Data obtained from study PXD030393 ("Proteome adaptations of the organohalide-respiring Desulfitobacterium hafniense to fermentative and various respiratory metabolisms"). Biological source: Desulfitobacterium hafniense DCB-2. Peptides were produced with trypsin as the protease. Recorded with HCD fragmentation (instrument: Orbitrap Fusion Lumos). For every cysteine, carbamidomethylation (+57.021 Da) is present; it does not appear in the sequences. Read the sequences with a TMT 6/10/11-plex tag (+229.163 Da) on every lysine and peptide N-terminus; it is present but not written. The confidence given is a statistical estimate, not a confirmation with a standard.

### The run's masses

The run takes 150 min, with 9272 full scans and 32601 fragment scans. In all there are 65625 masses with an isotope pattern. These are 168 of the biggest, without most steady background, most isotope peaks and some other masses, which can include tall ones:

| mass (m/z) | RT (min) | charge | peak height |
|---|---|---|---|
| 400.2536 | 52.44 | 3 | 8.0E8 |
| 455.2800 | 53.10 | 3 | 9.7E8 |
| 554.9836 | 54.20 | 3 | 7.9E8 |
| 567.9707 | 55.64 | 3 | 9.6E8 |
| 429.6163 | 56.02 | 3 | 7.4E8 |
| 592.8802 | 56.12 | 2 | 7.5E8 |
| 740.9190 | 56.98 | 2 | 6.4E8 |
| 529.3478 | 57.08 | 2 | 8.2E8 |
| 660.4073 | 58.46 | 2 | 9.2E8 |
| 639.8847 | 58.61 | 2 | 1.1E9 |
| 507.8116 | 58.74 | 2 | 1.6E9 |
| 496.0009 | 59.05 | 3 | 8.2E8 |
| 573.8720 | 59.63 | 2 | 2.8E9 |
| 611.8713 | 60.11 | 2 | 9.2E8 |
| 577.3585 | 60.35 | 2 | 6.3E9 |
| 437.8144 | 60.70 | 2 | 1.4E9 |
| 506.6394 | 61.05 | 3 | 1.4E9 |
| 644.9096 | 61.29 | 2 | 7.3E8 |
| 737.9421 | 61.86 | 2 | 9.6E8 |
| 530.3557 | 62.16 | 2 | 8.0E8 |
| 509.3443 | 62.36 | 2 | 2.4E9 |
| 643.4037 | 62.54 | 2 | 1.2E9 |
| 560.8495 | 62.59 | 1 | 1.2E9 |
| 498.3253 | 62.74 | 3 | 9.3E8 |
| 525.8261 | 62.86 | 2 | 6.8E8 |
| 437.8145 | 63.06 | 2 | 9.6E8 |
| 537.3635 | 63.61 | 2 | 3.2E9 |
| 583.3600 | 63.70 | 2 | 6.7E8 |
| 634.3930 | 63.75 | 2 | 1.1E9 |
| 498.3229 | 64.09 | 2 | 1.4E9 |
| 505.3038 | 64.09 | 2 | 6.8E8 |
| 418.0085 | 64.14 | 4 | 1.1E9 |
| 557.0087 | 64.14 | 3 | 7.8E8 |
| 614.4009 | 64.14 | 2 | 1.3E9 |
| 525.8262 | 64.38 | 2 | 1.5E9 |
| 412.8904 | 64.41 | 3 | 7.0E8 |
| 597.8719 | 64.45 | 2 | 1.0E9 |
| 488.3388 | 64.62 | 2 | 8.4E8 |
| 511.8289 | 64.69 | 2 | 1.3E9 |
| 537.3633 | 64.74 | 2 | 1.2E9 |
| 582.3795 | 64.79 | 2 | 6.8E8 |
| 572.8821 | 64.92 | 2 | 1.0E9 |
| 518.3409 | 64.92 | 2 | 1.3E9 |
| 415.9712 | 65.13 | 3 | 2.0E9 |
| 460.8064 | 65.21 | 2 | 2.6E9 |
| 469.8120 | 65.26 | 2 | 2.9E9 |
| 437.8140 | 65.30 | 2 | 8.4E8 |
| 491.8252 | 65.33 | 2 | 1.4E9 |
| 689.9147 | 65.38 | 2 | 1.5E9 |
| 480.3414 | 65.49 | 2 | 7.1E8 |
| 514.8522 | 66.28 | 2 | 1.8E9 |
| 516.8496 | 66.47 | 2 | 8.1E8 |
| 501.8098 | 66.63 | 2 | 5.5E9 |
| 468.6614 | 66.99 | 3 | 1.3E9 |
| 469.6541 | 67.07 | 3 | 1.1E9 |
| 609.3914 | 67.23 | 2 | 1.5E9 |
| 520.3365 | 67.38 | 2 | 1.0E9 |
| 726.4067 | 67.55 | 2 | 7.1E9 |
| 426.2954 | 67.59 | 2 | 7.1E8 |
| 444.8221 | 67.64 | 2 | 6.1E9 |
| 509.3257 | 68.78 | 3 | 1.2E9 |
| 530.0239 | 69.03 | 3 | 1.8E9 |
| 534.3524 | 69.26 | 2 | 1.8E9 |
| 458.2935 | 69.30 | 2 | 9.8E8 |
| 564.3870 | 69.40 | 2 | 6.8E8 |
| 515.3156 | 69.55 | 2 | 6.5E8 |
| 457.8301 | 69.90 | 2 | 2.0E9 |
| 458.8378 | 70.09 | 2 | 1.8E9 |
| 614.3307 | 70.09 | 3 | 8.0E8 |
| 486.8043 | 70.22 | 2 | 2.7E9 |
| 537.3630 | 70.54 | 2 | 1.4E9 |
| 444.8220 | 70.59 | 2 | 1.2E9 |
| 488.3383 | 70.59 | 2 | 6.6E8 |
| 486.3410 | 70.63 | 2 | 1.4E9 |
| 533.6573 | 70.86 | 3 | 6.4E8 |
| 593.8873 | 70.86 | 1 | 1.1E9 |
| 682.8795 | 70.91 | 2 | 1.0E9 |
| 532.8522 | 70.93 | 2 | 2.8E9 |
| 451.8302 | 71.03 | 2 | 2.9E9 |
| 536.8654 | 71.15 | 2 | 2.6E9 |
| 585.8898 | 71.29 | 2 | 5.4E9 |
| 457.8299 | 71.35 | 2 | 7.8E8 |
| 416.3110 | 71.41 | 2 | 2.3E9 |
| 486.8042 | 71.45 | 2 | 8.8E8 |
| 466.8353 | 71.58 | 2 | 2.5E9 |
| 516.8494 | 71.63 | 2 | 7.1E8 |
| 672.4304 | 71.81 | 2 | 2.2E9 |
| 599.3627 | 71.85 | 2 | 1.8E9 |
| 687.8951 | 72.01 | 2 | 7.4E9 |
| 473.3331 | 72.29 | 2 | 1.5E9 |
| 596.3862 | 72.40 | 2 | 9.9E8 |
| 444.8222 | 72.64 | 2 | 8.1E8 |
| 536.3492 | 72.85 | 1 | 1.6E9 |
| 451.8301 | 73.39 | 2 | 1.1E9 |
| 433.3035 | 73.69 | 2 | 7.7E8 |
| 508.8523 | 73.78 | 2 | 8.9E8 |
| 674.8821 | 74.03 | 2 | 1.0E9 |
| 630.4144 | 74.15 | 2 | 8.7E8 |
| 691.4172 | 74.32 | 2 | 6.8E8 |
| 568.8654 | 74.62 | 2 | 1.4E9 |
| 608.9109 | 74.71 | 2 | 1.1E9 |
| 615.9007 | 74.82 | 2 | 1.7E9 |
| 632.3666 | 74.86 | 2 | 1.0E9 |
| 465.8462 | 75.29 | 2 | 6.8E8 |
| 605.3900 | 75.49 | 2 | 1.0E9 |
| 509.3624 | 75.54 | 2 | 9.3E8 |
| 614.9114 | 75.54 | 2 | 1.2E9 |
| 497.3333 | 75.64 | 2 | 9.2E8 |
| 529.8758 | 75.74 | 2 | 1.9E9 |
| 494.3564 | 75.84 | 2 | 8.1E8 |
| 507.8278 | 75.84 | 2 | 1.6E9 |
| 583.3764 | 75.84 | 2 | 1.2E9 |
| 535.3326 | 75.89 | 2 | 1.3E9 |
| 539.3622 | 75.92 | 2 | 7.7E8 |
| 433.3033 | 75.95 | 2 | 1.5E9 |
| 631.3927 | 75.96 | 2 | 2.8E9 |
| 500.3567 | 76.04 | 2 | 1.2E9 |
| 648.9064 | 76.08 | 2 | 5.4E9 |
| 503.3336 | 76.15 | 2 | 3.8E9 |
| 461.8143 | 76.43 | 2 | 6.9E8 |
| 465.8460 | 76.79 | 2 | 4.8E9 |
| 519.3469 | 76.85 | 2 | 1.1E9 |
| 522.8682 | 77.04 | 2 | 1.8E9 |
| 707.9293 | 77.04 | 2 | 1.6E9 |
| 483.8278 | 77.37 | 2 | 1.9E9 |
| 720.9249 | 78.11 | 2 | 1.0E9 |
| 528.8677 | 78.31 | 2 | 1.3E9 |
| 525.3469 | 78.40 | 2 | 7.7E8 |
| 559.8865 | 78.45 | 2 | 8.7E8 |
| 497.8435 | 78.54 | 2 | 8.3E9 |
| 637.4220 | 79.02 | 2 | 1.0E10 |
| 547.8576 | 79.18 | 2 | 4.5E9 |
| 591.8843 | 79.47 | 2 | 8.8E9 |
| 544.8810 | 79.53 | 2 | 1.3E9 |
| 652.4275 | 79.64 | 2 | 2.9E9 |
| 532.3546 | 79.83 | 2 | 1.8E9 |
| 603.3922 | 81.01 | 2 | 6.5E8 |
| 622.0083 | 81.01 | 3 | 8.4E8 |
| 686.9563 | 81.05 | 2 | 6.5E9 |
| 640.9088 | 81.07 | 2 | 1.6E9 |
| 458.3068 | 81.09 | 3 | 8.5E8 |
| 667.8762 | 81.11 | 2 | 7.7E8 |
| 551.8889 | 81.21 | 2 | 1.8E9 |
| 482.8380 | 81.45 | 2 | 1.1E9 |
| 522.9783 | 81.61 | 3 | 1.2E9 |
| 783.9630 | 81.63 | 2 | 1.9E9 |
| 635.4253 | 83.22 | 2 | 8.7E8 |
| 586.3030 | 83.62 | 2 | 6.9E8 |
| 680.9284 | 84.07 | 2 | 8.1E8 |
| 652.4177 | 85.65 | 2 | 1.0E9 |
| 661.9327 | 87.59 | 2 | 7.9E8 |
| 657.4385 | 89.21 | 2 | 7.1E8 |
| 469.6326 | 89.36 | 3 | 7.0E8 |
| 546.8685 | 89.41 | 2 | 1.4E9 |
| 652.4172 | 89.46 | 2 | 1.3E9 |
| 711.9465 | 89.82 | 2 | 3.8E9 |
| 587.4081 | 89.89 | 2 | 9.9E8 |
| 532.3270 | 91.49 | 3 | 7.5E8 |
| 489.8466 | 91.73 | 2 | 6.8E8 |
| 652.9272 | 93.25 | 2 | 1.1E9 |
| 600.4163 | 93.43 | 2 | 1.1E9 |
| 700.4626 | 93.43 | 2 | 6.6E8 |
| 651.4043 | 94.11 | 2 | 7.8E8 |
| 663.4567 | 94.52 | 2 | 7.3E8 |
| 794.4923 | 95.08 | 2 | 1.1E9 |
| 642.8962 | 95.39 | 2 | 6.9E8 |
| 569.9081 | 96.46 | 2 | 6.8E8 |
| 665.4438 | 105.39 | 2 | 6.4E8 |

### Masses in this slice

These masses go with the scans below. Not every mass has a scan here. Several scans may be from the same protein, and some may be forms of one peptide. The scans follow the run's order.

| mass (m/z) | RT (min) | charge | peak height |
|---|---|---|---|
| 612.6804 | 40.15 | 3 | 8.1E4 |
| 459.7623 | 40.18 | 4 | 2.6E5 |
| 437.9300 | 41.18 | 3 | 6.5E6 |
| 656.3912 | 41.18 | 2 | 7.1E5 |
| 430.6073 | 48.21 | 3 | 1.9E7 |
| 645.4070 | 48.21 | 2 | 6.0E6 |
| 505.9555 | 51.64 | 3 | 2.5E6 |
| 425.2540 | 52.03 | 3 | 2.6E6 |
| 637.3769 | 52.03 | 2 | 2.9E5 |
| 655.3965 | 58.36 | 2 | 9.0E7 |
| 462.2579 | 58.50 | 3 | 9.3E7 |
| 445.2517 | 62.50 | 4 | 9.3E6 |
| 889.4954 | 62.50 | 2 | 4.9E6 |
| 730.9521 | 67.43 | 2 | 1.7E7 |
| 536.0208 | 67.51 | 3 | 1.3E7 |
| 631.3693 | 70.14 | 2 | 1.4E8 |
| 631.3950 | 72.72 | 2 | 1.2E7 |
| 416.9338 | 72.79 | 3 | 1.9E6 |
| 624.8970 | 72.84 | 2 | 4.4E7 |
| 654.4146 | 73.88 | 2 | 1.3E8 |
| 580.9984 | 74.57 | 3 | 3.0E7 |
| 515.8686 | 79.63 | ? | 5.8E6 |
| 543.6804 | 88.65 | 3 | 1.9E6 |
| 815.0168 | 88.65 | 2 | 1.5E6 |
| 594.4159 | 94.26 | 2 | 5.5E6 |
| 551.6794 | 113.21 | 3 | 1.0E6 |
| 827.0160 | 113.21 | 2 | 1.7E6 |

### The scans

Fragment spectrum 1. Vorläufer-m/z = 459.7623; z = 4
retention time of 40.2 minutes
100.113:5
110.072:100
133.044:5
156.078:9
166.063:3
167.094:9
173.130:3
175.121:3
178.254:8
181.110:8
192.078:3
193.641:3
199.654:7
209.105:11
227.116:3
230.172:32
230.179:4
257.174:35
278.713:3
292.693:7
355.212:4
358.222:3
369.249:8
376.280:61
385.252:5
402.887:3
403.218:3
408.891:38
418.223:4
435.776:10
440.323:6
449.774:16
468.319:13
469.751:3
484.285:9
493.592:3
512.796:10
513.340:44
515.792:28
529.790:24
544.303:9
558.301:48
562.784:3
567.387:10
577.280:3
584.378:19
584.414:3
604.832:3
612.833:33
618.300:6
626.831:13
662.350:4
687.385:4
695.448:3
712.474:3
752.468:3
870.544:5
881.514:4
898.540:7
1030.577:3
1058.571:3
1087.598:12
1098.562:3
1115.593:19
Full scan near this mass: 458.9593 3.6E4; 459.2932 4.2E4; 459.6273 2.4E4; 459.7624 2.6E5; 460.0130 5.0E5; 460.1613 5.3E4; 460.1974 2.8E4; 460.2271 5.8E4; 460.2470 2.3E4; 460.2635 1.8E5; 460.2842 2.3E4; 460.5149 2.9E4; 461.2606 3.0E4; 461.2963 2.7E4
Fragment assignments: [(376.280, "y1 +K"), (513.340, "y2 +H"), (257.174, "y2^2+"), (584.378, "y3 +A"), (292.693, "y3^2+"), (469.751, "y6^2+ +CGH"), (562.784, "y8^2+ +GE"), (193.641, "b1^2+ +R"), (584.414, "b3 +VV"), (712.474, "b4 +Q"), (385.252, "b5^2+ +G"), (898.540, "b6 +E"), (449.774, "b6^2+"), (1058.571, "b7 +C"), (529.790, "b7^2+"), (1115.593, "b8 +G"), (558.301, "b8^2+"), (626.831, "b9^2+ +H"), (418.223, "b9^3+"), (662.350, "b10^2+ +A"), (618.300, "y9-NH3^2+"), (468.319, "b2-NH3"), (567.387, "b3-NH3"), (695.448, "b4-NH3"), (752.468, "b5-NH3"), (881.514, "b6-NH3"), (1098.562, "b8-NH3"), (870.544, "a6"), (1030.577, "a7"), (1087.598, "a8"), (181.110, "int HA-CO"), (209.105, "int HA"), (110.072, "immonium H"), (133.044, "immonium C(cam)"), (230.172, "cleaved tag")]
Candidates:
1) RVVQGECGHAHK [99%]
Source protein: 4Fe-4S ferredoxin (Dhaf_0249, B8G0P8)

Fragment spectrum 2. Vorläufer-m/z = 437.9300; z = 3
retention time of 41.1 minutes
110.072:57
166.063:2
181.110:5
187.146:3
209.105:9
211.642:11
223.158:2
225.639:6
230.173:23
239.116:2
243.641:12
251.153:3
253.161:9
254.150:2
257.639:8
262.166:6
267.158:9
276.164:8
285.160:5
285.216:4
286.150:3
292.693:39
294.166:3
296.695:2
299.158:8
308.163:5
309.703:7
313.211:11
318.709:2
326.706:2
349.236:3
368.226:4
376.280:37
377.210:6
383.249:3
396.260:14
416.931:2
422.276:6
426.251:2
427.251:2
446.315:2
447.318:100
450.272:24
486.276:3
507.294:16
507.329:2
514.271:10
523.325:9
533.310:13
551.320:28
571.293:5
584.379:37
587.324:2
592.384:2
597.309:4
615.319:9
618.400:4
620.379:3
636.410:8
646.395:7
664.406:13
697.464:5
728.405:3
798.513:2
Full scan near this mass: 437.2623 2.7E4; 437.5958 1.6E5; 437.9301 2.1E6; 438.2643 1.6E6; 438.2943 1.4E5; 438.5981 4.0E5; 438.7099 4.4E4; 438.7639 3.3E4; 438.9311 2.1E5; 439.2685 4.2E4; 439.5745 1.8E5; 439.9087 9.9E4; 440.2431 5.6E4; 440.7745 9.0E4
Fragment assignments: [(376.280, "y1 +K"), (447.318, "y2 +A"), (584.379, "y3 +H"), (292.693, "y3^2+"), (697.464, "y4 +I"), (349.236, "y4^2+"), (798.513, "y5 +T"), (377.210, "b1 +M[Oxidation]"), (514.271, "b2 +H"), (257.639, "b2^2+"), (615.319, "b3 +T"), (308.163, "b3^2+"), (728.405, "b4 +I"), (450.272, "b2-CH4SO"), (551.320, "b3-CH4SO"), (597.309, "b3-H2O"), (299.158, "b3-H2O^2+"), (664.406, "b4-CH4SO"), (486.276, "a2"), (587.324, "a3"), (181.110, "int HA-CO"), (209.105, "int HA"), (223.158, "int IH-CO"), (239.116, "int HT"), (251.153, "int IH"), (110.072, "immonium H"), (230.173, "cleaved tag")]
Candidates:
1) M[Oxidation]HTIHAK [99%]
Source protein: Methyl-accepting chemotaxis sensory transducer (Dhaf_4430, B8FVN3)

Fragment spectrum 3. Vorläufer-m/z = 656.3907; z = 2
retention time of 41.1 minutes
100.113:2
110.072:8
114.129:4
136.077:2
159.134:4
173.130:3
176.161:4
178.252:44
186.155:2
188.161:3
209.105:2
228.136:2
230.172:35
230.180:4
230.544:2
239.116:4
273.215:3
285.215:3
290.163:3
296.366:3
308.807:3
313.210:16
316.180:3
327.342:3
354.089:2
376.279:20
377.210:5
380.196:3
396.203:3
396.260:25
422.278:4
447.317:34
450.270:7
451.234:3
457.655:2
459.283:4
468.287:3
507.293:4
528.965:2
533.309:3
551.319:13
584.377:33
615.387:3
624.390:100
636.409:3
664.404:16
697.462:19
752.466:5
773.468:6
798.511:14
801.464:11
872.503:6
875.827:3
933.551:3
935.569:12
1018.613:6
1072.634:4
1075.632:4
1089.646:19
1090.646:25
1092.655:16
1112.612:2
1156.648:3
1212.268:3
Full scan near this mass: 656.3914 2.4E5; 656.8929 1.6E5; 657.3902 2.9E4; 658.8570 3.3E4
Same neutral mass as scan 2, at another charge and at about the same time. The peaks in common include that scan's b1, y1, y2, y3, y4 and y5.
Fragment assignments: [(376.279, "y1 +K"), (447.317, "y2 +A"), (584.377, "y3 +H"), (697.462, "y4 +I"), (798.511, "y5 +T"), (935.569, "y6 +H"), (468.287, "y6^2+"), (377.210, "b1 +M[Oxidation]"), (459.283, "y6-H2O^2+"), (450.270, "b2-CH4SO"), (551.319, "b3-CH4SO"), (664.404, "b4-CH4SO"), (801.464, "b5-CH4SO"), (872.503, "b6-CH4SO"), (624.390, "precursor-CH4SO^2+"), (110.072, "immonium H"), (230.172, "cleaved tag")]
Candidates:
1) M[Oxidation]HTIHAK [99%]
Source protein: Methyl-accepting chemotaxis sensory transducer (Dhaf_4430, B8FVN3)

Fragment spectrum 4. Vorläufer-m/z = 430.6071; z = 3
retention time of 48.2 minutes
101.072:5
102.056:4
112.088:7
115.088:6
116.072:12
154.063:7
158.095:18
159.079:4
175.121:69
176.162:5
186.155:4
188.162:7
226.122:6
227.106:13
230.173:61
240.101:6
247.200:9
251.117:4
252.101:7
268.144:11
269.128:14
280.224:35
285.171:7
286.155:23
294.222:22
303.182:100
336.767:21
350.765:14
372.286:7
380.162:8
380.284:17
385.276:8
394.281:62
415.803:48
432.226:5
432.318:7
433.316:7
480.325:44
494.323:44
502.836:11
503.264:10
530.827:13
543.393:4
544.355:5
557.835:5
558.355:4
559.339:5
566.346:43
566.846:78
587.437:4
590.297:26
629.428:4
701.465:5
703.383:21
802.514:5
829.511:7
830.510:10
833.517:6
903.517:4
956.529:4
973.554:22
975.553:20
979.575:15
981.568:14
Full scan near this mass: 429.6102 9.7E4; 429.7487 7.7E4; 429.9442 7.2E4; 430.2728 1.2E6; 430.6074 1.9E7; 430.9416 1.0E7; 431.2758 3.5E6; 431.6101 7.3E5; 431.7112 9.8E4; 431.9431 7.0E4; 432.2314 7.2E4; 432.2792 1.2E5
Fragment assignments: [(175.121, "y1 +R"), (303.182, "y2 +Q"), (432.226, "y3 +E"), (503.264, "y4 +A"), (590.297, "y5 +S"), (703.383, "y6 +I"), (587.437, "b1 +K"), (294.222, "b1^2+"), (350.765, "b2^2+ +I"), (394.281, "b3^2+ +S"), (494.323, "b5^2+ +AE"), (558.355, "b6^2+ +Q"), (158.095, "y1-NH3"), (285.171, "y2-H2O"), (286.155, "y2-NH3"), (385.276, "b3-H2O^2+"), (101.072, "immonium Q"), (102.056, "immonium E"), (112.088, "immonium R-NH3"), (230.173, "cleaved tag")]
Candidates:
1) KISAEQR [99%]
Source protein: Flagellar motor switch protein FliG (Dhaf_4149, B8FTR5)

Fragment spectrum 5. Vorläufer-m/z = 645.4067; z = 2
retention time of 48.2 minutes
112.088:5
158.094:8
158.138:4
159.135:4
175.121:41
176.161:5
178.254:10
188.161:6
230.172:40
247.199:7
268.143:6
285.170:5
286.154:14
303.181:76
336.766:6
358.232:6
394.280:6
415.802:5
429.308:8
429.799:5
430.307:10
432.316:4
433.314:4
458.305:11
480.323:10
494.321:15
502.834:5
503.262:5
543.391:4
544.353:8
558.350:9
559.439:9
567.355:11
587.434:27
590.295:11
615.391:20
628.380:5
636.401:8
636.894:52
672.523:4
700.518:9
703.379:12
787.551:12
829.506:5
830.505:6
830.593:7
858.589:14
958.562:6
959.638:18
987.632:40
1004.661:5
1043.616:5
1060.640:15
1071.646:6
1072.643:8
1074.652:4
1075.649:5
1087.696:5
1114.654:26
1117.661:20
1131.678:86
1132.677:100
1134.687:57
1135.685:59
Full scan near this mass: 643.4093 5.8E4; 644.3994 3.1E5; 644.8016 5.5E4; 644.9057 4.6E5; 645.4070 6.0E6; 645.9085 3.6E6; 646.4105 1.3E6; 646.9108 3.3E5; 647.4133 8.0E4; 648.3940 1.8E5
Same neutral mass as scan 4, at another charge and at about the same time. Recurring here: that scan's b1, b5^2+, b6^2+, y1, y2, y4, y5 and y6.
Fragment assignments: [(175.121, "y1 +R"), (303.181, "y2 +Q"), (503.262, "y4 +AE"), (590.295, "y5 +S"), (703.379, "y6 +I"), (587.434, "b1 +K"), (700.518, "b2 +I"), (787.551, "b3 +S"), (858.589, "b4 +A"), (429.799, "b4^2+"), (987.632, "b5 +E"), (494.321, "b5^2+"), (558.350, "b6^2+ +Q"), (158.094, "y1-NH3"), (285.170, "y2-H2O"), (286.154, "y2-NH3"), (559.439, "a1"), (672.523, "a2"), (830.593, "a4"), (959.638, "a5"), (636.401, "precursor-H2O^2+"), (636.894, "precursor-NH3^2+"), (112.088, "immonium R-NH3"), (230.172, "cleaved tag")]
Candidates:
1) KISAEQR [99%]
Source protein: Flagellar motor switch protein FliG (Dhaf_4149, B8FTR5)

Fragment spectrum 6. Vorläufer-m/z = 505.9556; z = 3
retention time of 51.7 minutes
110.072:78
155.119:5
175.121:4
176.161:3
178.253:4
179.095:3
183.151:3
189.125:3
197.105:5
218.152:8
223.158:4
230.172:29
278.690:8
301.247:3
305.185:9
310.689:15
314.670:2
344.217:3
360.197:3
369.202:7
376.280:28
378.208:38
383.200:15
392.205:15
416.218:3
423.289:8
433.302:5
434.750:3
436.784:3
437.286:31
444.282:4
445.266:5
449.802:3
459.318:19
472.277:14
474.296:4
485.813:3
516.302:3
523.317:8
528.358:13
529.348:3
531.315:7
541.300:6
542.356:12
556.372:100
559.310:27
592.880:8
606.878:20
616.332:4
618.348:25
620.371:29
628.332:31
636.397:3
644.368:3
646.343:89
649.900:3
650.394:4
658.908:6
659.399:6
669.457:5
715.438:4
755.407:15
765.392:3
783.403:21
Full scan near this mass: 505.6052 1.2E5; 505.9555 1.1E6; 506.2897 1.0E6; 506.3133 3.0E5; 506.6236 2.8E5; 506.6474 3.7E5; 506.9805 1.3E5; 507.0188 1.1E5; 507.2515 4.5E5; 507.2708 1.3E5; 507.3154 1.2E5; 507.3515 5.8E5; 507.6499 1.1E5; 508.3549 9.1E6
Fragment assignments: [(376.280, "y1 +K"), (523.317, "y2 +M[Oxidation]"), (620.371, "y3 +P"), (310.689, "y3^2+"), (344.217, "b2 +GG"), (472.277, "b3 +Q"), (559.310, "b4 +S"), (646.343, "b5 +S"), (783.403, "b6 +H"), (392.205, "b6^2+"), (459.318, "y2-CH4SO"), (556.372, "y3-CH4SO"), (278.690, "y3-CH4SO^2+"), (669.457, "y4-CH4SO"), (541.300, "b4-H2O"), (628.332, "b5-H2O"), (765.392, "b6-H2O"), (383.200, "b6-H2O^2+"), (444.282, "a3"), (531.315, "a4"), (618.348, "a5"), (755.407, "a6"), (110.072, "immonium H"), (230.172, "cleaved tag")]
Candidates:
1) GGQSSHIPM[Oxidation]K [99%]
Source protein: Protein translocase subunit SecY (secY, B8G1Y6)

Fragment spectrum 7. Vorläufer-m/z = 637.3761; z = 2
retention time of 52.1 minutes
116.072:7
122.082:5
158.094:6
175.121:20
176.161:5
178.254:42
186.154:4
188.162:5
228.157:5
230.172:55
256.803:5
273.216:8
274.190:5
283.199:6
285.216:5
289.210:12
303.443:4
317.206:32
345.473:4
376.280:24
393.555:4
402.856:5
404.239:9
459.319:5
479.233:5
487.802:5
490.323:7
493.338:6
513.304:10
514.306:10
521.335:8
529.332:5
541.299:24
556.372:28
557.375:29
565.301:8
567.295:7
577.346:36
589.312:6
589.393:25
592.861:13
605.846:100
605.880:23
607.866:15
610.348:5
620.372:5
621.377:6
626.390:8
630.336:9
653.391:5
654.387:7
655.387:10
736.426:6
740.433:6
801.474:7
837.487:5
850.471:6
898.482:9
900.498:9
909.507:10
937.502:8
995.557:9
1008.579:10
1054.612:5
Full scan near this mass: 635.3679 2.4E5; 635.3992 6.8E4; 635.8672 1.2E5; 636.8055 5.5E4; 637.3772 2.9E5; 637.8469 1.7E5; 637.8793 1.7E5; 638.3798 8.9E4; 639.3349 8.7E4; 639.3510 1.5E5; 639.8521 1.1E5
Compared with scan 6, this peptide measures about 242.11 Da lighter. The peaks in common include that scan's y1 and y3. Moved by the same mass: that scan's b4 to 317.206 (b1 here), b5 to 404.239 (b2 here), b6 to 541.299 (b3 here).
Fragment assignments: [(376.280, "y1 +K"), (620.372, "y3 +PM[Oxidation]"), (317.206, "b1 +S"), (404.239, "b2 +S"), (541.299, "b3 +H"), (654.387, "b4 +I"), (898.482, "b6 +PM[Oxidation]"), (459.319, "y2-CH4SO"), (556.372, "y3-CH4SO"), (289.210, "a1"), (513.304, "a3"), (626.390, "a4"), (230.172, "cleaved tag")]
Candidates:
1) SSHIPM[Oxidation]K [85%]
2) SSHIP[Oxidation]MK [10%]
The site of the modification is ambiguous.
Source protein: Protein translocase subunit SecY (secY, B8G1Y6)

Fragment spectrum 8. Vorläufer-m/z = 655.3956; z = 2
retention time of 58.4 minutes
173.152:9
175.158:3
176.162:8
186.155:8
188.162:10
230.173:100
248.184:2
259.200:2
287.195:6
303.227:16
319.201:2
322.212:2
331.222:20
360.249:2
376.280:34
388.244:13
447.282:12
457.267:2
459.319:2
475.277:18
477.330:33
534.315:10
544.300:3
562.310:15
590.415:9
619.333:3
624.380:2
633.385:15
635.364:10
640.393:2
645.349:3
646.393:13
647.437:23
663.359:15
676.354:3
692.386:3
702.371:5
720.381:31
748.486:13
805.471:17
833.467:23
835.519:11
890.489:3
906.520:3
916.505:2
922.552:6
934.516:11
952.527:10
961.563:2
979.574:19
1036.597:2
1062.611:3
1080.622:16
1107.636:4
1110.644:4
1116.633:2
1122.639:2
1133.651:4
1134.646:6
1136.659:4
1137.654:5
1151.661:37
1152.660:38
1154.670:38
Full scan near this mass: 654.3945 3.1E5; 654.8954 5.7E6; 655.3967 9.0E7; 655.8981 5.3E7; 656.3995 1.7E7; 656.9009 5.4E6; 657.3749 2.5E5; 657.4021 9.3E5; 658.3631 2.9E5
Fragment assignments: [(376.280, "y1 +K"), (477.330, "y2 +T"), (590.415, "y3 +L"), (647.437, "y4 +G"), (748.486, "y5 +T"), (835.519, "y6 +S"), (922.552, "y7 +S"), (979.574, "y8 +G"), (331.222, "b1 +T"), (388.244, "b2 +G"), (475.277, "b3 +S"), (562.310, "b4 +S"), (663.359, "b5 +T"), (720.381, "b6 +G"), (833.467, "b7 +L"), (934.516, "b8 +T"), (459.319, "y2-H2O"), (961.563, "y8-H2O"), (457.267, "b3-H2O"), (544.300, "b4-H2O"), (645.349, "b5-H2O"), (702.371, "b6-H2O"), (916.505, "b8-H2O"), (303.227, "a1"), (360.249, "a2"), (447.282, "a3"), (534.315, "a4"), (635.364, "a5"), (692.386, "a6"), (805.471, "a7"), (906.520, "a8"), (646.393, "precursor-H2O^2+"), (230.173, "cleaved tag")]
Candidates:
1) TGSSTGLTK [99%]
Source protein: 4Fe-4S ferredoxin (Dhaf_0249, B8G0P8)

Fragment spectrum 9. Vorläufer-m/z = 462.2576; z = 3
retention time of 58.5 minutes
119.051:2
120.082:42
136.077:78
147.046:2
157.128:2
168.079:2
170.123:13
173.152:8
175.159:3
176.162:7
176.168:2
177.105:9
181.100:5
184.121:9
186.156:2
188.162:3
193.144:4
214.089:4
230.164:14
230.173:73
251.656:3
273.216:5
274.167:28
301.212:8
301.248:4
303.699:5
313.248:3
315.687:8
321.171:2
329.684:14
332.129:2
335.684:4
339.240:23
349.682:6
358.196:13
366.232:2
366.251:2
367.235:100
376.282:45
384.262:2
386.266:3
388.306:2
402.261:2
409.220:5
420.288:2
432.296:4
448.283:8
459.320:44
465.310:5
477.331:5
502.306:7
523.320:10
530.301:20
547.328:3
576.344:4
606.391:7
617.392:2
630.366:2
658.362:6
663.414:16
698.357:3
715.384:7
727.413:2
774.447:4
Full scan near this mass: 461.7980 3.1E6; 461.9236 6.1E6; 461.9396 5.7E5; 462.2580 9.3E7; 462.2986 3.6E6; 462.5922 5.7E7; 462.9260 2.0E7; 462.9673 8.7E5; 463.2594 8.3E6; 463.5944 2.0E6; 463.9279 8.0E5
Fragment assignments: [(376.282, "y1 +K"), (523.320, "y2 +M[Oxidation]"), (727.413, "y4 +GF"), (367.235, "b1 +H"), (184.121, "b1^2+"), (530.301, "b2 +Y"), (658.362, "b3 +Q"), (329.684, "b3^2+"), (715.384, "b4 +G"), (358.196, "b4^2+"), (459.320, "y2-CH4SO"), (606.391, "y3-CH4SO"), (663.414, "y4-CH4SO"), (321.171, "b3-NH3^2+"), (698.357, "b4-NH3"), (349.682, "b4-NH3^2+"), (339.240, "a1"), (502.306, "a2"), (630.366, "a3"), (120.082, "immonium F"), (136.077, "immonium Y"), (230.173, "cleaved tag")]
Candidates:
1) HYQGFM[Oxidation]K [99%]
Source protein: Protein translocase subunit SecY (secY, B8G1Y6)

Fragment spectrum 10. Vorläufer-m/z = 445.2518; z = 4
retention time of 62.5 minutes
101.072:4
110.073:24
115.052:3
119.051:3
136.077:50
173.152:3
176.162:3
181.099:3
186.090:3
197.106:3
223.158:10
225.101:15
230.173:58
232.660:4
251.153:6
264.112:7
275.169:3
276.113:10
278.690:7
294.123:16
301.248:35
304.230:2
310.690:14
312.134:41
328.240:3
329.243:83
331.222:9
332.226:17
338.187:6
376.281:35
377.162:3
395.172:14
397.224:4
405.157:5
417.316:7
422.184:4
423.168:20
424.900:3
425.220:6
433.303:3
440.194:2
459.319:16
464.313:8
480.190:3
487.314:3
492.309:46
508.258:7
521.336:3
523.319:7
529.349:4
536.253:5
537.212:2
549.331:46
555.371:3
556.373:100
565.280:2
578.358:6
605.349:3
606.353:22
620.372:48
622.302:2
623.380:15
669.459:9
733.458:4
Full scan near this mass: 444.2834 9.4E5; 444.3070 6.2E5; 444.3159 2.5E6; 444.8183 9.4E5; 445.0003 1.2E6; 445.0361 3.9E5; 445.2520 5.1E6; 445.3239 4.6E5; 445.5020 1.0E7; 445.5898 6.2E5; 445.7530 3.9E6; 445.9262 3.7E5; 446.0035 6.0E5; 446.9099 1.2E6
Compared with scan 6, this peptide measures about 262.13 Da heavier. The peaks in common include scan 6's y1, y2, y3 and y3^2+. Shifted by that mass: scan 6's b2 to 606.353 (b4 here).
Fragment assignments: [(376.281, "y1 +K"), (523.319, "y2 +M[Oxidation]"), (620.372, "y3 +P"), (310.690, "y3^2+"), (733.458, "y4 +I"), (329.243, "b1 +V"), (492.309, "b2 +Y"), (549.331, "b3 +G"), (606.353, "b4 +G"), (459.319, "y2-CH4SO"), (556.373, "y3-CH4SO"), (278.690, "y3-CH4SO^2+"), (669.459, "y4-CH4SO"), (301.248, "a1"), (464.313, "a2"), (521.336, "a3"), (578.358, "a4"), (115.052, "int GG"), (186.090, "int GQ"), (197.106, "int SH-CO"), (223.158, "int HI-CO"), (225.101, "int SH"), (251.153, "int HI"), (294.123, "int SSH-H2O"), (312.134, "int SSH"), (338.187, "int SHI"), (425.220, "int SSHI"), (440.194, "int QSSH"), (101.072, "immonium Q"), (110.073, "immonium H"), (136.077, "immonium Y"), (230.173, "cleaved tag")]
Candidates:
1) VYGGQSSHIPM[Oxidation]K [99%]
Source protein: Protein translocase subunit SecY (secY, B8G1Y6)

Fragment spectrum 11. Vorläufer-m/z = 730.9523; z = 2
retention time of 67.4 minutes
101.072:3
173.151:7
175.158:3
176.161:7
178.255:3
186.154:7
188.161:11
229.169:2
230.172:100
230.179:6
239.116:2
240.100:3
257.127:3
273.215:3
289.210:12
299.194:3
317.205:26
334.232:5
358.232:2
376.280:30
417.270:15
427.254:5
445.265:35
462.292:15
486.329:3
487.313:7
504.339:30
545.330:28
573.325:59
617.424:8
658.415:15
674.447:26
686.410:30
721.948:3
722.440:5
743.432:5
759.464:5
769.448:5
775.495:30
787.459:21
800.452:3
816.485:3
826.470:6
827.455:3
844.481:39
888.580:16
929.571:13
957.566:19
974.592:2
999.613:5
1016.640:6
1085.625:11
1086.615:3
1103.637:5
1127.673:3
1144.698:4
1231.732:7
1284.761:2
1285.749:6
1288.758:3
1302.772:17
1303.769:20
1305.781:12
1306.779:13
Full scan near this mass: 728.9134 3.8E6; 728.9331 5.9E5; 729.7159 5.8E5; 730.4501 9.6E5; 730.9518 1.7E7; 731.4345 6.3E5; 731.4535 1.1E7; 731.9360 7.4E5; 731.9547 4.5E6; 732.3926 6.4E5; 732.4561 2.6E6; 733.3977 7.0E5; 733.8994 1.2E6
Fragment assignments: [(376.280, "y1 +K"), (504.339, "y2 +Q"), (617.424, "y3 +I"), (674.447, "y4 +G"), (775.495, "y5 +T"), (888.580, "y6 +L"), (1016.640, "y7 +Q"), (1144.698, "y8 +Q"), (317.205, "b1 +S"), (445.265, "b2 +Q"), (573.325, "b3 +Q"), (686.410, "b4 +L"), (787.459, "b5 +T"), (844.481, "b6 +G"), (957.566, "b7 +I"), (1085.625, "b8 +Q"), (486.329, "y2-H2O"), (487.313, "y2-NH3"), (999.613, "y7-NH3"), (1127.673, "y8-NH3"), (427.254, "b2-H2O"), (769.448, "b5-H2O"), (826.470, "b6-H2O"), (827.455, "b6-NH3"), (289.210, "a1"), (417.270, "a2"), (545.330, "a3"), (658.415, "a4"), (759.464, "a5"), (816.485, "a6"), (929.571, "a7"), (721.948, "precursor-H2O^2+"), (722.440, "precursor-NH3^2+"), (257.127, "int QQ"), (101.072, "immonium Q"), (230.172, "cleaved tag")]
Candidates:
1) SQQLTGIQK [99%]
Source protein: Flagellar motor switch protein FliG (Dhaf_4149, B8FTR5)

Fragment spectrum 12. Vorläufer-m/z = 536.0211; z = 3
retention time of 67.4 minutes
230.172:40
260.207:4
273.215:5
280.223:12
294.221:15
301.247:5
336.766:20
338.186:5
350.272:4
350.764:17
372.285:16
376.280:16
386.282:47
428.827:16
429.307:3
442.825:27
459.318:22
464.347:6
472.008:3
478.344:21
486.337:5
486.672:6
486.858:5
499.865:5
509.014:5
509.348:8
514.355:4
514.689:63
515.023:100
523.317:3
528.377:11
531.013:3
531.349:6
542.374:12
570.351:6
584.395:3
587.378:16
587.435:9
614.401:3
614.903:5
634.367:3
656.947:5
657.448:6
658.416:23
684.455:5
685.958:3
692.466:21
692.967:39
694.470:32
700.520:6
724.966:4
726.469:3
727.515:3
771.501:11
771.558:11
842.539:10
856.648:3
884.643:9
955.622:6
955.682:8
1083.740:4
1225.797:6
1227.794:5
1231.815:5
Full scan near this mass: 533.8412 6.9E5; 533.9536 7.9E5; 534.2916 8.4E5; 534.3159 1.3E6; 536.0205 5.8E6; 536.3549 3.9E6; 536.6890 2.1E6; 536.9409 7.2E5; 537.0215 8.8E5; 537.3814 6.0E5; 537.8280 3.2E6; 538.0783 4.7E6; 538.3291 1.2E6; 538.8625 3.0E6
Fragment assignments: [(376.280, "y1 +K"), (523.317, "y2 +M[Oxidation]"), (587.435, "b1 +K"), (294.221, "b1^2+"), (700.520, "b2 +I"), (350.764, "b2^2+"), (771.558, "b3 +A"), (386.282, "b3^2+"), (884.643, "b4 +L"), (442.825, "b4^2+"), (955.682, "b5 +A"), (478.344, "b5^2+"), (1083.740, "b6 +Q"), (542.374, "b6^2+"), (459.318, "y2-CH4SO"), (587.378, "y3-CH4SO"), (658.416, "y4-CH4SO"), (771.501, "y5-CH4SO"), (842.539, "y6-CH4SO"), (955.622, "y7-CH4SO"), (856.648, "a4"), (514.689, "precursor-CH4SO^3+"), (230.172, "cleaved tag"), (515.023, "precursor-CH4SO^3+ 13C")]
Candidates:
1) KIALAQM[Oxidation]K [99%]
Source protein: 4Fe-4S ferredoxin (Dhaf_0249, B8G0P8)

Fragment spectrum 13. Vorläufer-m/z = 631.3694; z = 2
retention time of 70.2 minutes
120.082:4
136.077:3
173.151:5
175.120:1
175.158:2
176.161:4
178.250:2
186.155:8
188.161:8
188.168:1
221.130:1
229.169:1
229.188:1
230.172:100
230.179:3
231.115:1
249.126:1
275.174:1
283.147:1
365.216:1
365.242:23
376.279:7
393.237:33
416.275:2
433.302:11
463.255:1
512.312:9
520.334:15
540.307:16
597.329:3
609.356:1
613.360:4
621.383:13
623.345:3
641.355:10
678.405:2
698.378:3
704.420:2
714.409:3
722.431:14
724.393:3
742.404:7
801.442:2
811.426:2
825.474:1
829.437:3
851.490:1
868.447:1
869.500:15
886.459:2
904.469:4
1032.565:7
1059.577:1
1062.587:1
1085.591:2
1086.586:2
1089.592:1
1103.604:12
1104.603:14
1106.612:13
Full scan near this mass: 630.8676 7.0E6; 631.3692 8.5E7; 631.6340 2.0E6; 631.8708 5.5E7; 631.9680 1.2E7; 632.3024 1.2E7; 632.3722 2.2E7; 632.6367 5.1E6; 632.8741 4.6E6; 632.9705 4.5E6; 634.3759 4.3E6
Fragment assignments: [(376.279, "y1 +K"), (433.302, "y2 +G"), (520.334, "y3 +S"), (621.383, "y4 +T"), (722.431, "y5 +T"), (869.500, "y6 +F"), (393.237, "b1 +Y"), (540.307, "b2 +F"), (641.355, "b3 +T"), (742.404, "b4 +T"), (829.437, "b5 +S"), (886.459, "b6 +G"), (416.275, "y2-NH3"), (704.420, "y5-H2O"), (851.490, "y6-H2O"), (623.345, "b3-H2O"), (724.393, "b4-H2O"), (811.426, "b5-H2O"), (868.447, "b6-H2O"), (365.242, "a1"), (512.312, "a2"), (613.360, "a3"), (714.409, "a4"), (801.442, "a5"), (221.130, "int FT-CO"), (231.115, "int FT-H2O"), (249.126, "int FT"), (120.082, "immonium F"), (136.077, "immonium Y"), (230.172, "cleaved tag")]
Candidates:
1) YFTTSGK [99%]
Source protein: 4Fe-4S ferredoxin (Dhaf_0249, B8G0P8)

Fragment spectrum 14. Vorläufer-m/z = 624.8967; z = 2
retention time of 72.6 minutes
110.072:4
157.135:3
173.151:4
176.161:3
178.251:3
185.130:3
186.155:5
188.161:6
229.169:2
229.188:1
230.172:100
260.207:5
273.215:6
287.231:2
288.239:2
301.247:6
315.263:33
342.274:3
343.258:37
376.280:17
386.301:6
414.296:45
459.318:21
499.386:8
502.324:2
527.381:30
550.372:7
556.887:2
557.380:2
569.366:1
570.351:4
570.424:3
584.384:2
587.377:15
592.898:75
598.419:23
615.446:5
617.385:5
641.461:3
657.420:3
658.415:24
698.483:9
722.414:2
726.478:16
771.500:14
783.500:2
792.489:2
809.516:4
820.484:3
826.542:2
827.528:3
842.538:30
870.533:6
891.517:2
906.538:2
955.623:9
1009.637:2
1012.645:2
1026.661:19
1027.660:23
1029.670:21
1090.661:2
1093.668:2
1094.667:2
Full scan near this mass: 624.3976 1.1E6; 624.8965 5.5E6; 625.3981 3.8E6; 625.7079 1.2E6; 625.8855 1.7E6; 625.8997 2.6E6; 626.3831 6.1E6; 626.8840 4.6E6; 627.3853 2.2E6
Relative to scan 12, the neutral mass is about 357.26 Da lighter. Shared peaks include that scan's y1. Moved by the same mass: scan 12's b2 to 343.258 (b1 here), b3 to 414.296 (b2 here), b4 to 527.381 (b3 here), b5 to 598.419 (b4 here), b6 to 726.478 (b5 here).
Fragment assignments: [(376.280, "y1 +K"), (722.414, "y4 +AQM[Oxidation]"), (906.538, "y6 +AL"), (343.258, "b1 +I"), (414.296, "b2 +A"), (527.381, "b3 +L"), (598.419, "b4 +A"), (726.478, "b5 +Q"), (459.318, "y2-CH4SO"), (587.377, "y3-CH4SO"), (658.415, "y4-CH4SO"), (771.500, "y5-CH4SO"), (842.538, "y6-CH4SO"), (809.516, "b6-CH4SO"), (315.263, "a1"), (386.301, "a2"), (499.386, "a3"), (570.424, "a4"), (698.483, "a5"), (592.898, "precursor-CH4SO^2+"), (230.172, "cleaved tag")]
Candidates:
1) IALAQM[Oxidation]K [99%]
Source protein: 4Fe-4S ferredoxin (Dhaf_0249, B8G0P8)

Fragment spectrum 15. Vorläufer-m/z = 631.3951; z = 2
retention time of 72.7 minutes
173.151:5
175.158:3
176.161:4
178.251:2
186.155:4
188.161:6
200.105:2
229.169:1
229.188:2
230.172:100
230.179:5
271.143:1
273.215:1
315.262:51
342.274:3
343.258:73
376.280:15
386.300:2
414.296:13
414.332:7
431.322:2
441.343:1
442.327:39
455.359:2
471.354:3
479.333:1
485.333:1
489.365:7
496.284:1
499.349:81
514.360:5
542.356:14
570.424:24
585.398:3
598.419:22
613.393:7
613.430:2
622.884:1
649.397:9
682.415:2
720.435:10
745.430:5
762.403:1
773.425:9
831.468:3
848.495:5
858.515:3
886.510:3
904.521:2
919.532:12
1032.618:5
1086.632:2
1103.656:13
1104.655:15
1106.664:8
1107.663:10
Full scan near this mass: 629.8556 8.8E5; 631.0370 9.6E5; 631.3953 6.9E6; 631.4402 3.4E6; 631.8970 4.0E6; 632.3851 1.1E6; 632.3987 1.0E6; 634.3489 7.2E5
Fragment assignments: [(376.280, "y1 +K"), (489.365, "y2 +L"), (649.397, "y3 +C"), (720.435, "y4 +A"), (848.495, "y5 +Q"), (919.532, "y6 +A"), (343.258, "b1 +L"), (414.296, "b2 +A"), (542.356, "b3 +Q"), (613.393, "b4 +A"), (773.425, "b5 +C"), (886.510, "b6 +L"), (471.354, "y2-H2O"), (831.468, "y5-NH3"), (315.262, "a1"), (386.300, "a2"), (514.360, "a3"), (585.398, "a4"), (745.430, "a5"), (858.515, "a6"), (622.884, "precursor-NH3^2+"), (271.143, "int AQA"), (230.172, "cleaved tag")]
Candidates:
1) LAQACLK [99%]
Source protein: Methyl-accepting chemotaxis sensory transducer (Dhaf_4430, B8FVN3)

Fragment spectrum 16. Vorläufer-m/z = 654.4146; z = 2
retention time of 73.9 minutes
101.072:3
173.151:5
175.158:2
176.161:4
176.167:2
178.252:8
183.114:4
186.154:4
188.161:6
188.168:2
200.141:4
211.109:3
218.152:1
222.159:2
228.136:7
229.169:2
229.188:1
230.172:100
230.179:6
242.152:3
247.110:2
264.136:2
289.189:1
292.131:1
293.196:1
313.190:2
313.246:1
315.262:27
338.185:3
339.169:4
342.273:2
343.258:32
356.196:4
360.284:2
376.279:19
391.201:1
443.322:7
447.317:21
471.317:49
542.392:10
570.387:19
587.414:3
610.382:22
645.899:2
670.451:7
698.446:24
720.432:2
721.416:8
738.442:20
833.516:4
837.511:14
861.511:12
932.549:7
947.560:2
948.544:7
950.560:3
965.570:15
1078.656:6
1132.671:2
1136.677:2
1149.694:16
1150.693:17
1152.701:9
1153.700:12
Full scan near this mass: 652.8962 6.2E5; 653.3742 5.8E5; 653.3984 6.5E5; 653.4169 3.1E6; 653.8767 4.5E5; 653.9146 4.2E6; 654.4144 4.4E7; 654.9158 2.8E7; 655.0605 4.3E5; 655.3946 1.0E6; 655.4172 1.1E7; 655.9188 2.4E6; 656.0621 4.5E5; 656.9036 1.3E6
Fragment assignments: [(376.279, "y1 +K"), (447.317, "y2 +A"), (610.382, "y3 +Y"), (738.442, "y4 +Q"), (837.511, "y5 +V"), (965.570, "y6 +Q"), (343.258, "b1 +I"), (471.317, "b2 +Q"), (570.387, "b3 +V"), (698.446, "b4 +Q"), (861.511, "b5 +Y"), (932.549, "b6 +A"), (720.432, "y4-H2O"), (721.416, "y4-NH3"), (948.544, "y6-NH3"), (315.262, "a1"), (443.322, "a2"), (542.392, "a3"), (670.451, "a4"), (833.516, "a5"), (645.899, "precursor-NH3^2+"), (200.141, "int QV-CO"), (228.136, "int QV"), (264.136, "int QY-CO"), (292.131, "int QY"), (356.196, "int QVQ"), (391.201, "int VQY"), (101.072, "immonium Q"), (230.172, "cleaved tag")]
Candidates:
1) IQVQYAK [99%]
Source protein: Protein translocase subunit SecY (secY, B8G1Y6)

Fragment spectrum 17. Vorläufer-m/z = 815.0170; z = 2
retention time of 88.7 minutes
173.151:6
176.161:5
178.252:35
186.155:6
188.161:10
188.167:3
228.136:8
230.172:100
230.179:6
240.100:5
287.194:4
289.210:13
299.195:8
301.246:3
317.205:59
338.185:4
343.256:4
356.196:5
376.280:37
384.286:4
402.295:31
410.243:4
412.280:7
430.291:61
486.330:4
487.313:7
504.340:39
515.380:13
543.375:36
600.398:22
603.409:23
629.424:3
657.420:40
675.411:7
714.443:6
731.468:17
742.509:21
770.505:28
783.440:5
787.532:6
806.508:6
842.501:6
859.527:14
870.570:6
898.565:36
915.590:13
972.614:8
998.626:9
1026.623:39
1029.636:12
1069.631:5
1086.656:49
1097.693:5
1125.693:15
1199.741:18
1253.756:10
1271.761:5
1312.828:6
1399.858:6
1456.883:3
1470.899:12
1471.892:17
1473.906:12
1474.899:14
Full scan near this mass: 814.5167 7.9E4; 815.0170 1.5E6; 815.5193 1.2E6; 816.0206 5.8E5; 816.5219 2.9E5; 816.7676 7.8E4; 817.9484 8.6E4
Fragment assignments: [(376.280, "y1 +K"), (504.340, "y2 +Q"), (603.409, "y3 +V"), (731.468, "y4 +Q"), (859.527, "y5 +Q"), (972.614, "y6 +L"), (1029.636, "y7 +G"), (1086.656, "y8 +G"), (1199.741, "y9 +I"), (1312.828, "y10 +L"), (317.205, "b1 +S"), (430.291, "b2 +L"), (543.375, "b3 +I"), (600.398, "b4 +G"), (657.420, "b5 +G"), (770.505, "b6 +L"), (898.565, "b7 +Q"), (1026.623, "b8 +Q"), (1125.693, "b9 +V"), (1253.756, "b10 +Q"), (486.330, "y2-H2O"), (487.313, "y2-NH3"), (714.443, "y4-NH3"), (842.501, "y5-NH3"), (1069.631, "y8-NH3"), (412.280, "b2-H2O"), (289.210, "a1"), (402.295, "a2"), (515.380, "a3"), (629.424, "a5"), (742.509, "a6"), (870.570, "a7"), (998.626, "a8"), (1097.693, "a9"), (806.508, "precursor-NH3^2+"), (228.136, "int QV"), (356.196, "int QQV"), (230.172, "cleaved tag")]
Candidates:
1) SLIGGLQQVQK [99%]
Source protein: Cell divisionFtsK/SpoIIIE (Dhaf_3131, B8G093)

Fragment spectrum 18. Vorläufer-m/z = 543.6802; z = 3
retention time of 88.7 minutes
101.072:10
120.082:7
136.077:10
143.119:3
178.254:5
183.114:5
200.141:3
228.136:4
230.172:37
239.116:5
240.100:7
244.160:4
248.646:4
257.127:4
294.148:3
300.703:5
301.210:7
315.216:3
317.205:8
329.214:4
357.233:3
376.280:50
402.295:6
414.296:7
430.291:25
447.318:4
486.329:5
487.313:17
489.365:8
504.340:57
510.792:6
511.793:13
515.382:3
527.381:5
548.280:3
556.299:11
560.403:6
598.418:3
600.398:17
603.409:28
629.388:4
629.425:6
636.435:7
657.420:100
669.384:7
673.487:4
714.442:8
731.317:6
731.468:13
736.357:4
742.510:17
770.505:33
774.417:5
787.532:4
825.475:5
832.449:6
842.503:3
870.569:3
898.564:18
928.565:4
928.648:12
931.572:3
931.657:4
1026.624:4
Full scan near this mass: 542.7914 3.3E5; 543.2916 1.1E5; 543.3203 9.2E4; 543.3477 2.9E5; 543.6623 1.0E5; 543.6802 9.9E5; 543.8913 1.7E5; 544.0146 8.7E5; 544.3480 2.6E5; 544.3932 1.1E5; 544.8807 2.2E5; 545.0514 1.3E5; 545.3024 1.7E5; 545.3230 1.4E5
Same neutral mass as scan 17, in a different charge state and at about the same time. Shared peaks include scan 17's b5, b6, b7, b8, y1, y2, y3 and y4.
Fragment assignments: [(376.280, "y1 +K"), (504.340, "y2 +Q"), (603.409, "y3 +V"), (731.468, "y4 +Q"), (317.205, "b1 +S"), (430.291, "b2 +L"), (600.398, "b4 +IG"), (657.420, "b5 +G"), (770.505, "b6 +L"), (898.564, "b7 +Q"), (1026.624, "b8 +Q"), (486.329, "y2-H2O"), (487.313, "y2-NH3"), (244.160, "y2-NH3^2+"), (714.442, "y4-NH3"), (842.503, "y5-NH3"), (402.295, "a2"), (515.382, "a3"), (629.425, "a5"), (742.510, "a6"), (870.569, "a7"), (200.141, "int QV-CO"), (228.136, "int QV"), (257.127, "int QQ"), (101.072, "immonium Q"), (230.172, "cleaved tag")]
Candidates:
1) SLIGGLQQVQK [99%]
Source protein: Cell divisionFtsK/SpoIIIE (Dhaf_3131, B8G093)

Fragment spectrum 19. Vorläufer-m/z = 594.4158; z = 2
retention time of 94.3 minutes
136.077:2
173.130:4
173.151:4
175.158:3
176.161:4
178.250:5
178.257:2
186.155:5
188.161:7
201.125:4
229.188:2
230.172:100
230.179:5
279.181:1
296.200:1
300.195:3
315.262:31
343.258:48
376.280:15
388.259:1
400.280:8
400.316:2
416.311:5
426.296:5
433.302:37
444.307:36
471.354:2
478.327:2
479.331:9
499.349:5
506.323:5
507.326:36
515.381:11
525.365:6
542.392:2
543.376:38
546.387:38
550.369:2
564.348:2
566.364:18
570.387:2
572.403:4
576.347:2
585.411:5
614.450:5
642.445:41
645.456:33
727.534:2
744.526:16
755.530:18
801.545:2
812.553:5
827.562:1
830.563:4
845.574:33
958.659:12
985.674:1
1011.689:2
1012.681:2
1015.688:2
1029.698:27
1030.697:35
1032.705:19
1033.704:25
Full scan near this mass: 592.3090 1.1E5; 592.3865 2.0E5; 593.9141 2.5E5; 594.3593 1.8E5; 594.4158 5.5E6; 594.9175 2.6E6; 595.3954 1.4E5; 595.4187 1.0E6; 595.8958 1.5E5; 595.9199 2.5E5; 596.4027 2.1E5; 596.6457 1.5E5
Fragment assignments: [(376.280, "y1 +K"), (433.302, "y2 +G"), (546.387, "y3 +L"), (645.456, "y4 +V"), (744.526, "y5 +V"), (845.574, "y6 +T"), (343.258, "b1 +L"), (444.307, "b2 +T"), (543.376, "b3 +V"), (642.445, "b4 +V"), (755.530, "b5 +L"), (812.553, "b6 +G"), (827.562, "y6-H2O"), (426.296, "b2-H2O"), (525.365, "b3-H2O"), (315.262, "a1"), (416.311, "a2"), (515.381, "a3"), (614.450, "a4"), (727.534, "a5"), (585.411, "precursor-H2O^2+"), (173.130, "int TV-CO"), (201.125, "int TV"), (300.195, "int TVV"), (230.172, "cleaved tag")]
Candidates:
1) LTVVLGK [99%]
Source protein: Cell divisionFtsK/SpoIIIE (Dhaf_3131, B8G093)

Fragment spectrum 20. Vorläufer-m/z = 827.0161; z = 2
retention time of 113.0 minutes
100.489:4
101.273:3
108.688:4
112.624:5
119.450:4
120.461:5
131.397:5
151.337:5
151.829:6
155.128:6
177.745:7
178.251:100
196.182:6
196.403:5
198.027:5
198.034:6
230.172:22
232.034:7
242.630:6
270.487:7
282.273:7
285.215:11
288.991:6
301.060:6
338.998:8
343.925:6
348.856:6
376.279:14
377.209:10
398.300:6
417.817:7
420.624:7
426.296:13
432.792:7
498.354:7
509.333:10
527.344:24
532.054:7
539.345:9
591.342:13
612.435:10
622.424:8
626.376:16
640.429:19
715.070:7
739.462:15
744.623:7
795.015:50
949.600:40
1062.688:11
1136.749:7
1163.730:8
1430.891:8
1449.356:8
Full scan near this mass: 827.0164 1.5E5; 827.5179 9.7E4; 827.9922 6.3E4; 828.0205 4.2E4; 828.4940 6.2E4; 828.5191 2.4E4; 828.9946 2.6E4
Fragment assignments: [(376.279, "y1 +K"), (539.345, "y2 +Y"), (626.376, "y3 +S"), (739.462, "y4 +L"), (949.600, "y6 +PI"), (1062.688, "y7 +L"), (1163.730, "y8 +T"), (377.209, "b1 +M[Oxidation]"), (591.342, "b3 +IT"), (426.296, "b2-CH4SO"), (527.344, "b3-CH4SO"), (640.429, "b4-CH4SO"), (795.015, "precursor-CH4SO^2+"), (230.172, "cleaved tag")]
Candidates:
1) M[Oxidation]ITLPILSYK [99%]
Source protein: Tfp pilus assembly protein ATPase PilM-like protein (Dhaf_3549, B8FQA6)

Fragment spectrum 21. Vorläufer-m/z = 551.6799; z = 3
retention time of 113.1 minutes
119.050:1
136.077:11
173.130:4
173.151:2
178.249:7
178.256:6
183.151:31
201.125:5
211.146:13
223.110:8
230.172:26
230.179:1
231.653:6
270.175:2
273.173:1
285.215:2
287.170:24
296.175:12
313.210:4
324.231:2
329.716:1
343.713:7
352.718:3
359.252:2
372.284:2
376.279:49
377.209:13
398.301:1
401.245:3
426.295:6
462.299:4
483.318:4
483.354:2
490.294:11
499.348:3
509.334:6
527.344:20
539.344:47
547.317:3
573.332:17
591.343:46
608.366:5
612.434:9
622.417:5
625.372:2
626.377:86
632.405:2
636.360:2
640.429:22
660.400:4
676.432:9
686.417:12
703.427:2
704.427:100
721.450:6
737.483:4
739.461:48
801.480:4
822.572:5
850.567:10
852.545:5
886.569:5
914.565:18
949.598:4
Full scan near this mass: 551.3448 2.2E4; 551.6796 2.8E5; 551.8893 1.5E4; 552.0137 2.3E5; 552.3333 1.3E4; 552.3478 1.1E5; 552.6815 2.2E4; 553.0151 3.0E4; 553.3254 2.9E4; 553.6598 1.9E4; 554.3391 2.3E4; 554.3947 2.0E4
Same neutral mass as scan 20, at another charge and at about the same time. The peaks in common include that scan's b1, b3, y1, y2, y3, y4 and y6.
Fragment assignments: [(376.279, "y1 +K"), (539.344, "y2 +Y"), (270.175, "y2^2+"), (626.377, "y3 +S"), (739.461, "y4 +L"), (852.545, "y5 +I"), (949.598, "y6 +P"), (377.209, "b1 +M[Oxidation]"), (490.294, "b2 +I"), (591.343, "b3 +T"), (704.427, "b4 +L"), (801.480, "b5 +P"), (914.565, "b6 +I"), (359.252, "y1-NH3"), (608.366, "y3-H2O"), (721.450, "y4-H2O"), (426.295, "b2-CH4SO"), (527.344, "b3-CH4SO"), (573.332, "b3-H2O"), (640.429, "b4-CH4SO"), (686.417, "b4-H2O"), (737.483, "b5-CH4SO"), (850.567, "b6-CH4SO"), (462.299, "a2"), (676.432, "a4"), (886.569, "a6"), (173.130, "int LS-CO"), (183.151, "int LP-CO"), (201.125, "int LS"), (211.146, "int LP"), (324.231, "int LPI"), (136.077, "immonium Y"), (230.172, "cleaved tag")]
Candidates:
1) M[Oxidation]ITLPILSYK [99%]
Source protein: Tfp pilus assembly protein ATPase PilM-like protein (Dhaf_3549, B8FQA6)

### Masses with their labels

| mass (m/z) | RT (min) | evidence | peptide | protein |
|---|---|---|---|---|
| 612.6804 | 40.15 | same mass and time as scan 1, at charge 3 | RVVQGECGHAHK | 4Fe-4S ferredoxin (B8G0P8) |
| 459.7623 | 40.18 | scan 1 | RVVQGECGHAHK | 4Fe-4S ferredoxin (B8G0P8) |
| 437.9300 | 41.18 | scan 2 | M[Oxidation]HTIHAK | Methyl-accepting chemotaxis sensory transducer (B8FVN3) |
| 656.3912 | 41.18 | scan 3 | M[Oxidation]HTIHAK | Methyl-accepting chemotaxis sensory transducer (B8FVN3) |
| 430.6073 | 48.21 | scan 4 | KISAEQR | Flagellar motor switch protein FliG (B8FTR5) |
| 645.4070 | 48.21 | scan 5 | KISAEQR | Flagellar motor switch protein FliG (B8FTR5) |
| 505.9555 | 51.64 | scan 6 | GGQSSHIPM[Oxidation]K | secY |
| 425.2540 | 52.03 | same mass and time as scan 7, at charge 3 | SSHIPM[Oxidation]K (site uncertain) | secY |
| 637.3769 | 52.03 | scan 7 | SSHIPM[Oxidation]K (site uncertain) | secY |
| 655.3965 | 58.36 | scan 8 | TGSSTGLTK | 4Fe-4S ferredoxin (B8G0P8) |
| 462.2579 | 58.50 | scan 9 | HYQGFM[Oxidation]K | secY |
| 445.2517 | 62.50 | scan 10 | VYGGQSSHIPM[Oxidation]K | secY |
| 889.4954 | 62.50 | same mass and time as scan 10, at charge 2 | VYGGQSSHIPM[Oxidation]K | secY |
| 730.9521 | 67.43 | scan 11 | SQQLTGIQK | Flagellar motor switch protein FliG (B8FTR5) |
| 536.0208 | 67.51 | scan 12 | KIALAQM[Oxidation]K | 4Fe-4S ferredoxin (B8G0P8) |
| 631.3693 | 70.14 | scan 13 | YFTTSGK | 4Fe-4S ferredoxin (B8G0P8) |
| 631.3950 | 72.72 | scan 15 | LAQACLK | Methyl-accepting chemotaxis sensory transducer (B8FVN3) |
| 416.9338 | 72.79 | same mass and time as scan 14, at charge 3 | IALAQM[Oxidation]K | 4Fe-4S ferredoxin (B8G0P8) |
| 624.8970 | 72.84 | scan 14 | IALAQM[Oxidation]K | 4Fe-4S ferredoxin (B8G0P8) |
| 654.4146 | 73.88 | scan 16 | IQVQYAK | secY |
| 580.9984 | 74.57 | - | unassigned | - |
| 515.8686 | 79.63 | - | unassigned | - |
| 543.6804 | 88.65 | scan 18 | SLIGGLQQVQK | Cell divisionFtsK/SpoIIIE (B8G093) |
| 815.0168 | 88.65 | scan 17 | SLIGGLQQVQK | Cell divisionFtsK/SpoIIIE (B8G093) |
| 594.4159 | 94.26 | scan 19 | LTVVLGK | Cell divisionFtsK/SpoIIIE (B8G093) |
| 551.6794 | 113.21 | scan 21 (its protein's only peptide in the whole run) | M[Oxidation]ITLPILSYK | Tfp pilus assembly protein ATPase PilM-like protein (B8FQA6) (rests on one peptide) |
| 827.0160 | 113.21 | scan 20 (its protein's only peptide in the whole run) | M[Oxidation]ITLPILSYK | Tfp pilus assembly protein ATPase PilM-like protein (B8FQA6) (rests on one peptide) |

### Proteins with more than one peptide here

- Scans 1, 8, 12, 13 and 14: 5 peptides of 4Fe-4S ferredoxin (Dhaf_0249, B8G0P8). These scans cover residues 145-151, 227-235, 323-330 and 339-350 of its 537 residues.
- Scans 2, 3 and 15: 2 peptides of Methyl-accepting chemotaxis sensory transducer (Dhaf_4430, B8FVN3). These scans cover residues 308-314 and 609-615 of its 641 residues.
- Scans 4, 5 and 11: 2 peptides of Flagellar motor switch protein FliG (Dhaf_4149, B8FTR5). These scans cover residues 2-10 and 47-53 of its 334 residues.
- Scans 6, 7, 9, 10 and 16: 5 peptides of Protein translocase subunit SecY (secY, B8G1Y6). These scans cover residues 236-242, 249-260 and 423-429 of its 429 residues.
- Scans 17, 18 and 19: 2 peptides of Cell divisionFtsK/SpoIIIE (Dhaf_3131, B8G093). These scans cover residues 161-171 and 427-433 of its 779 residues.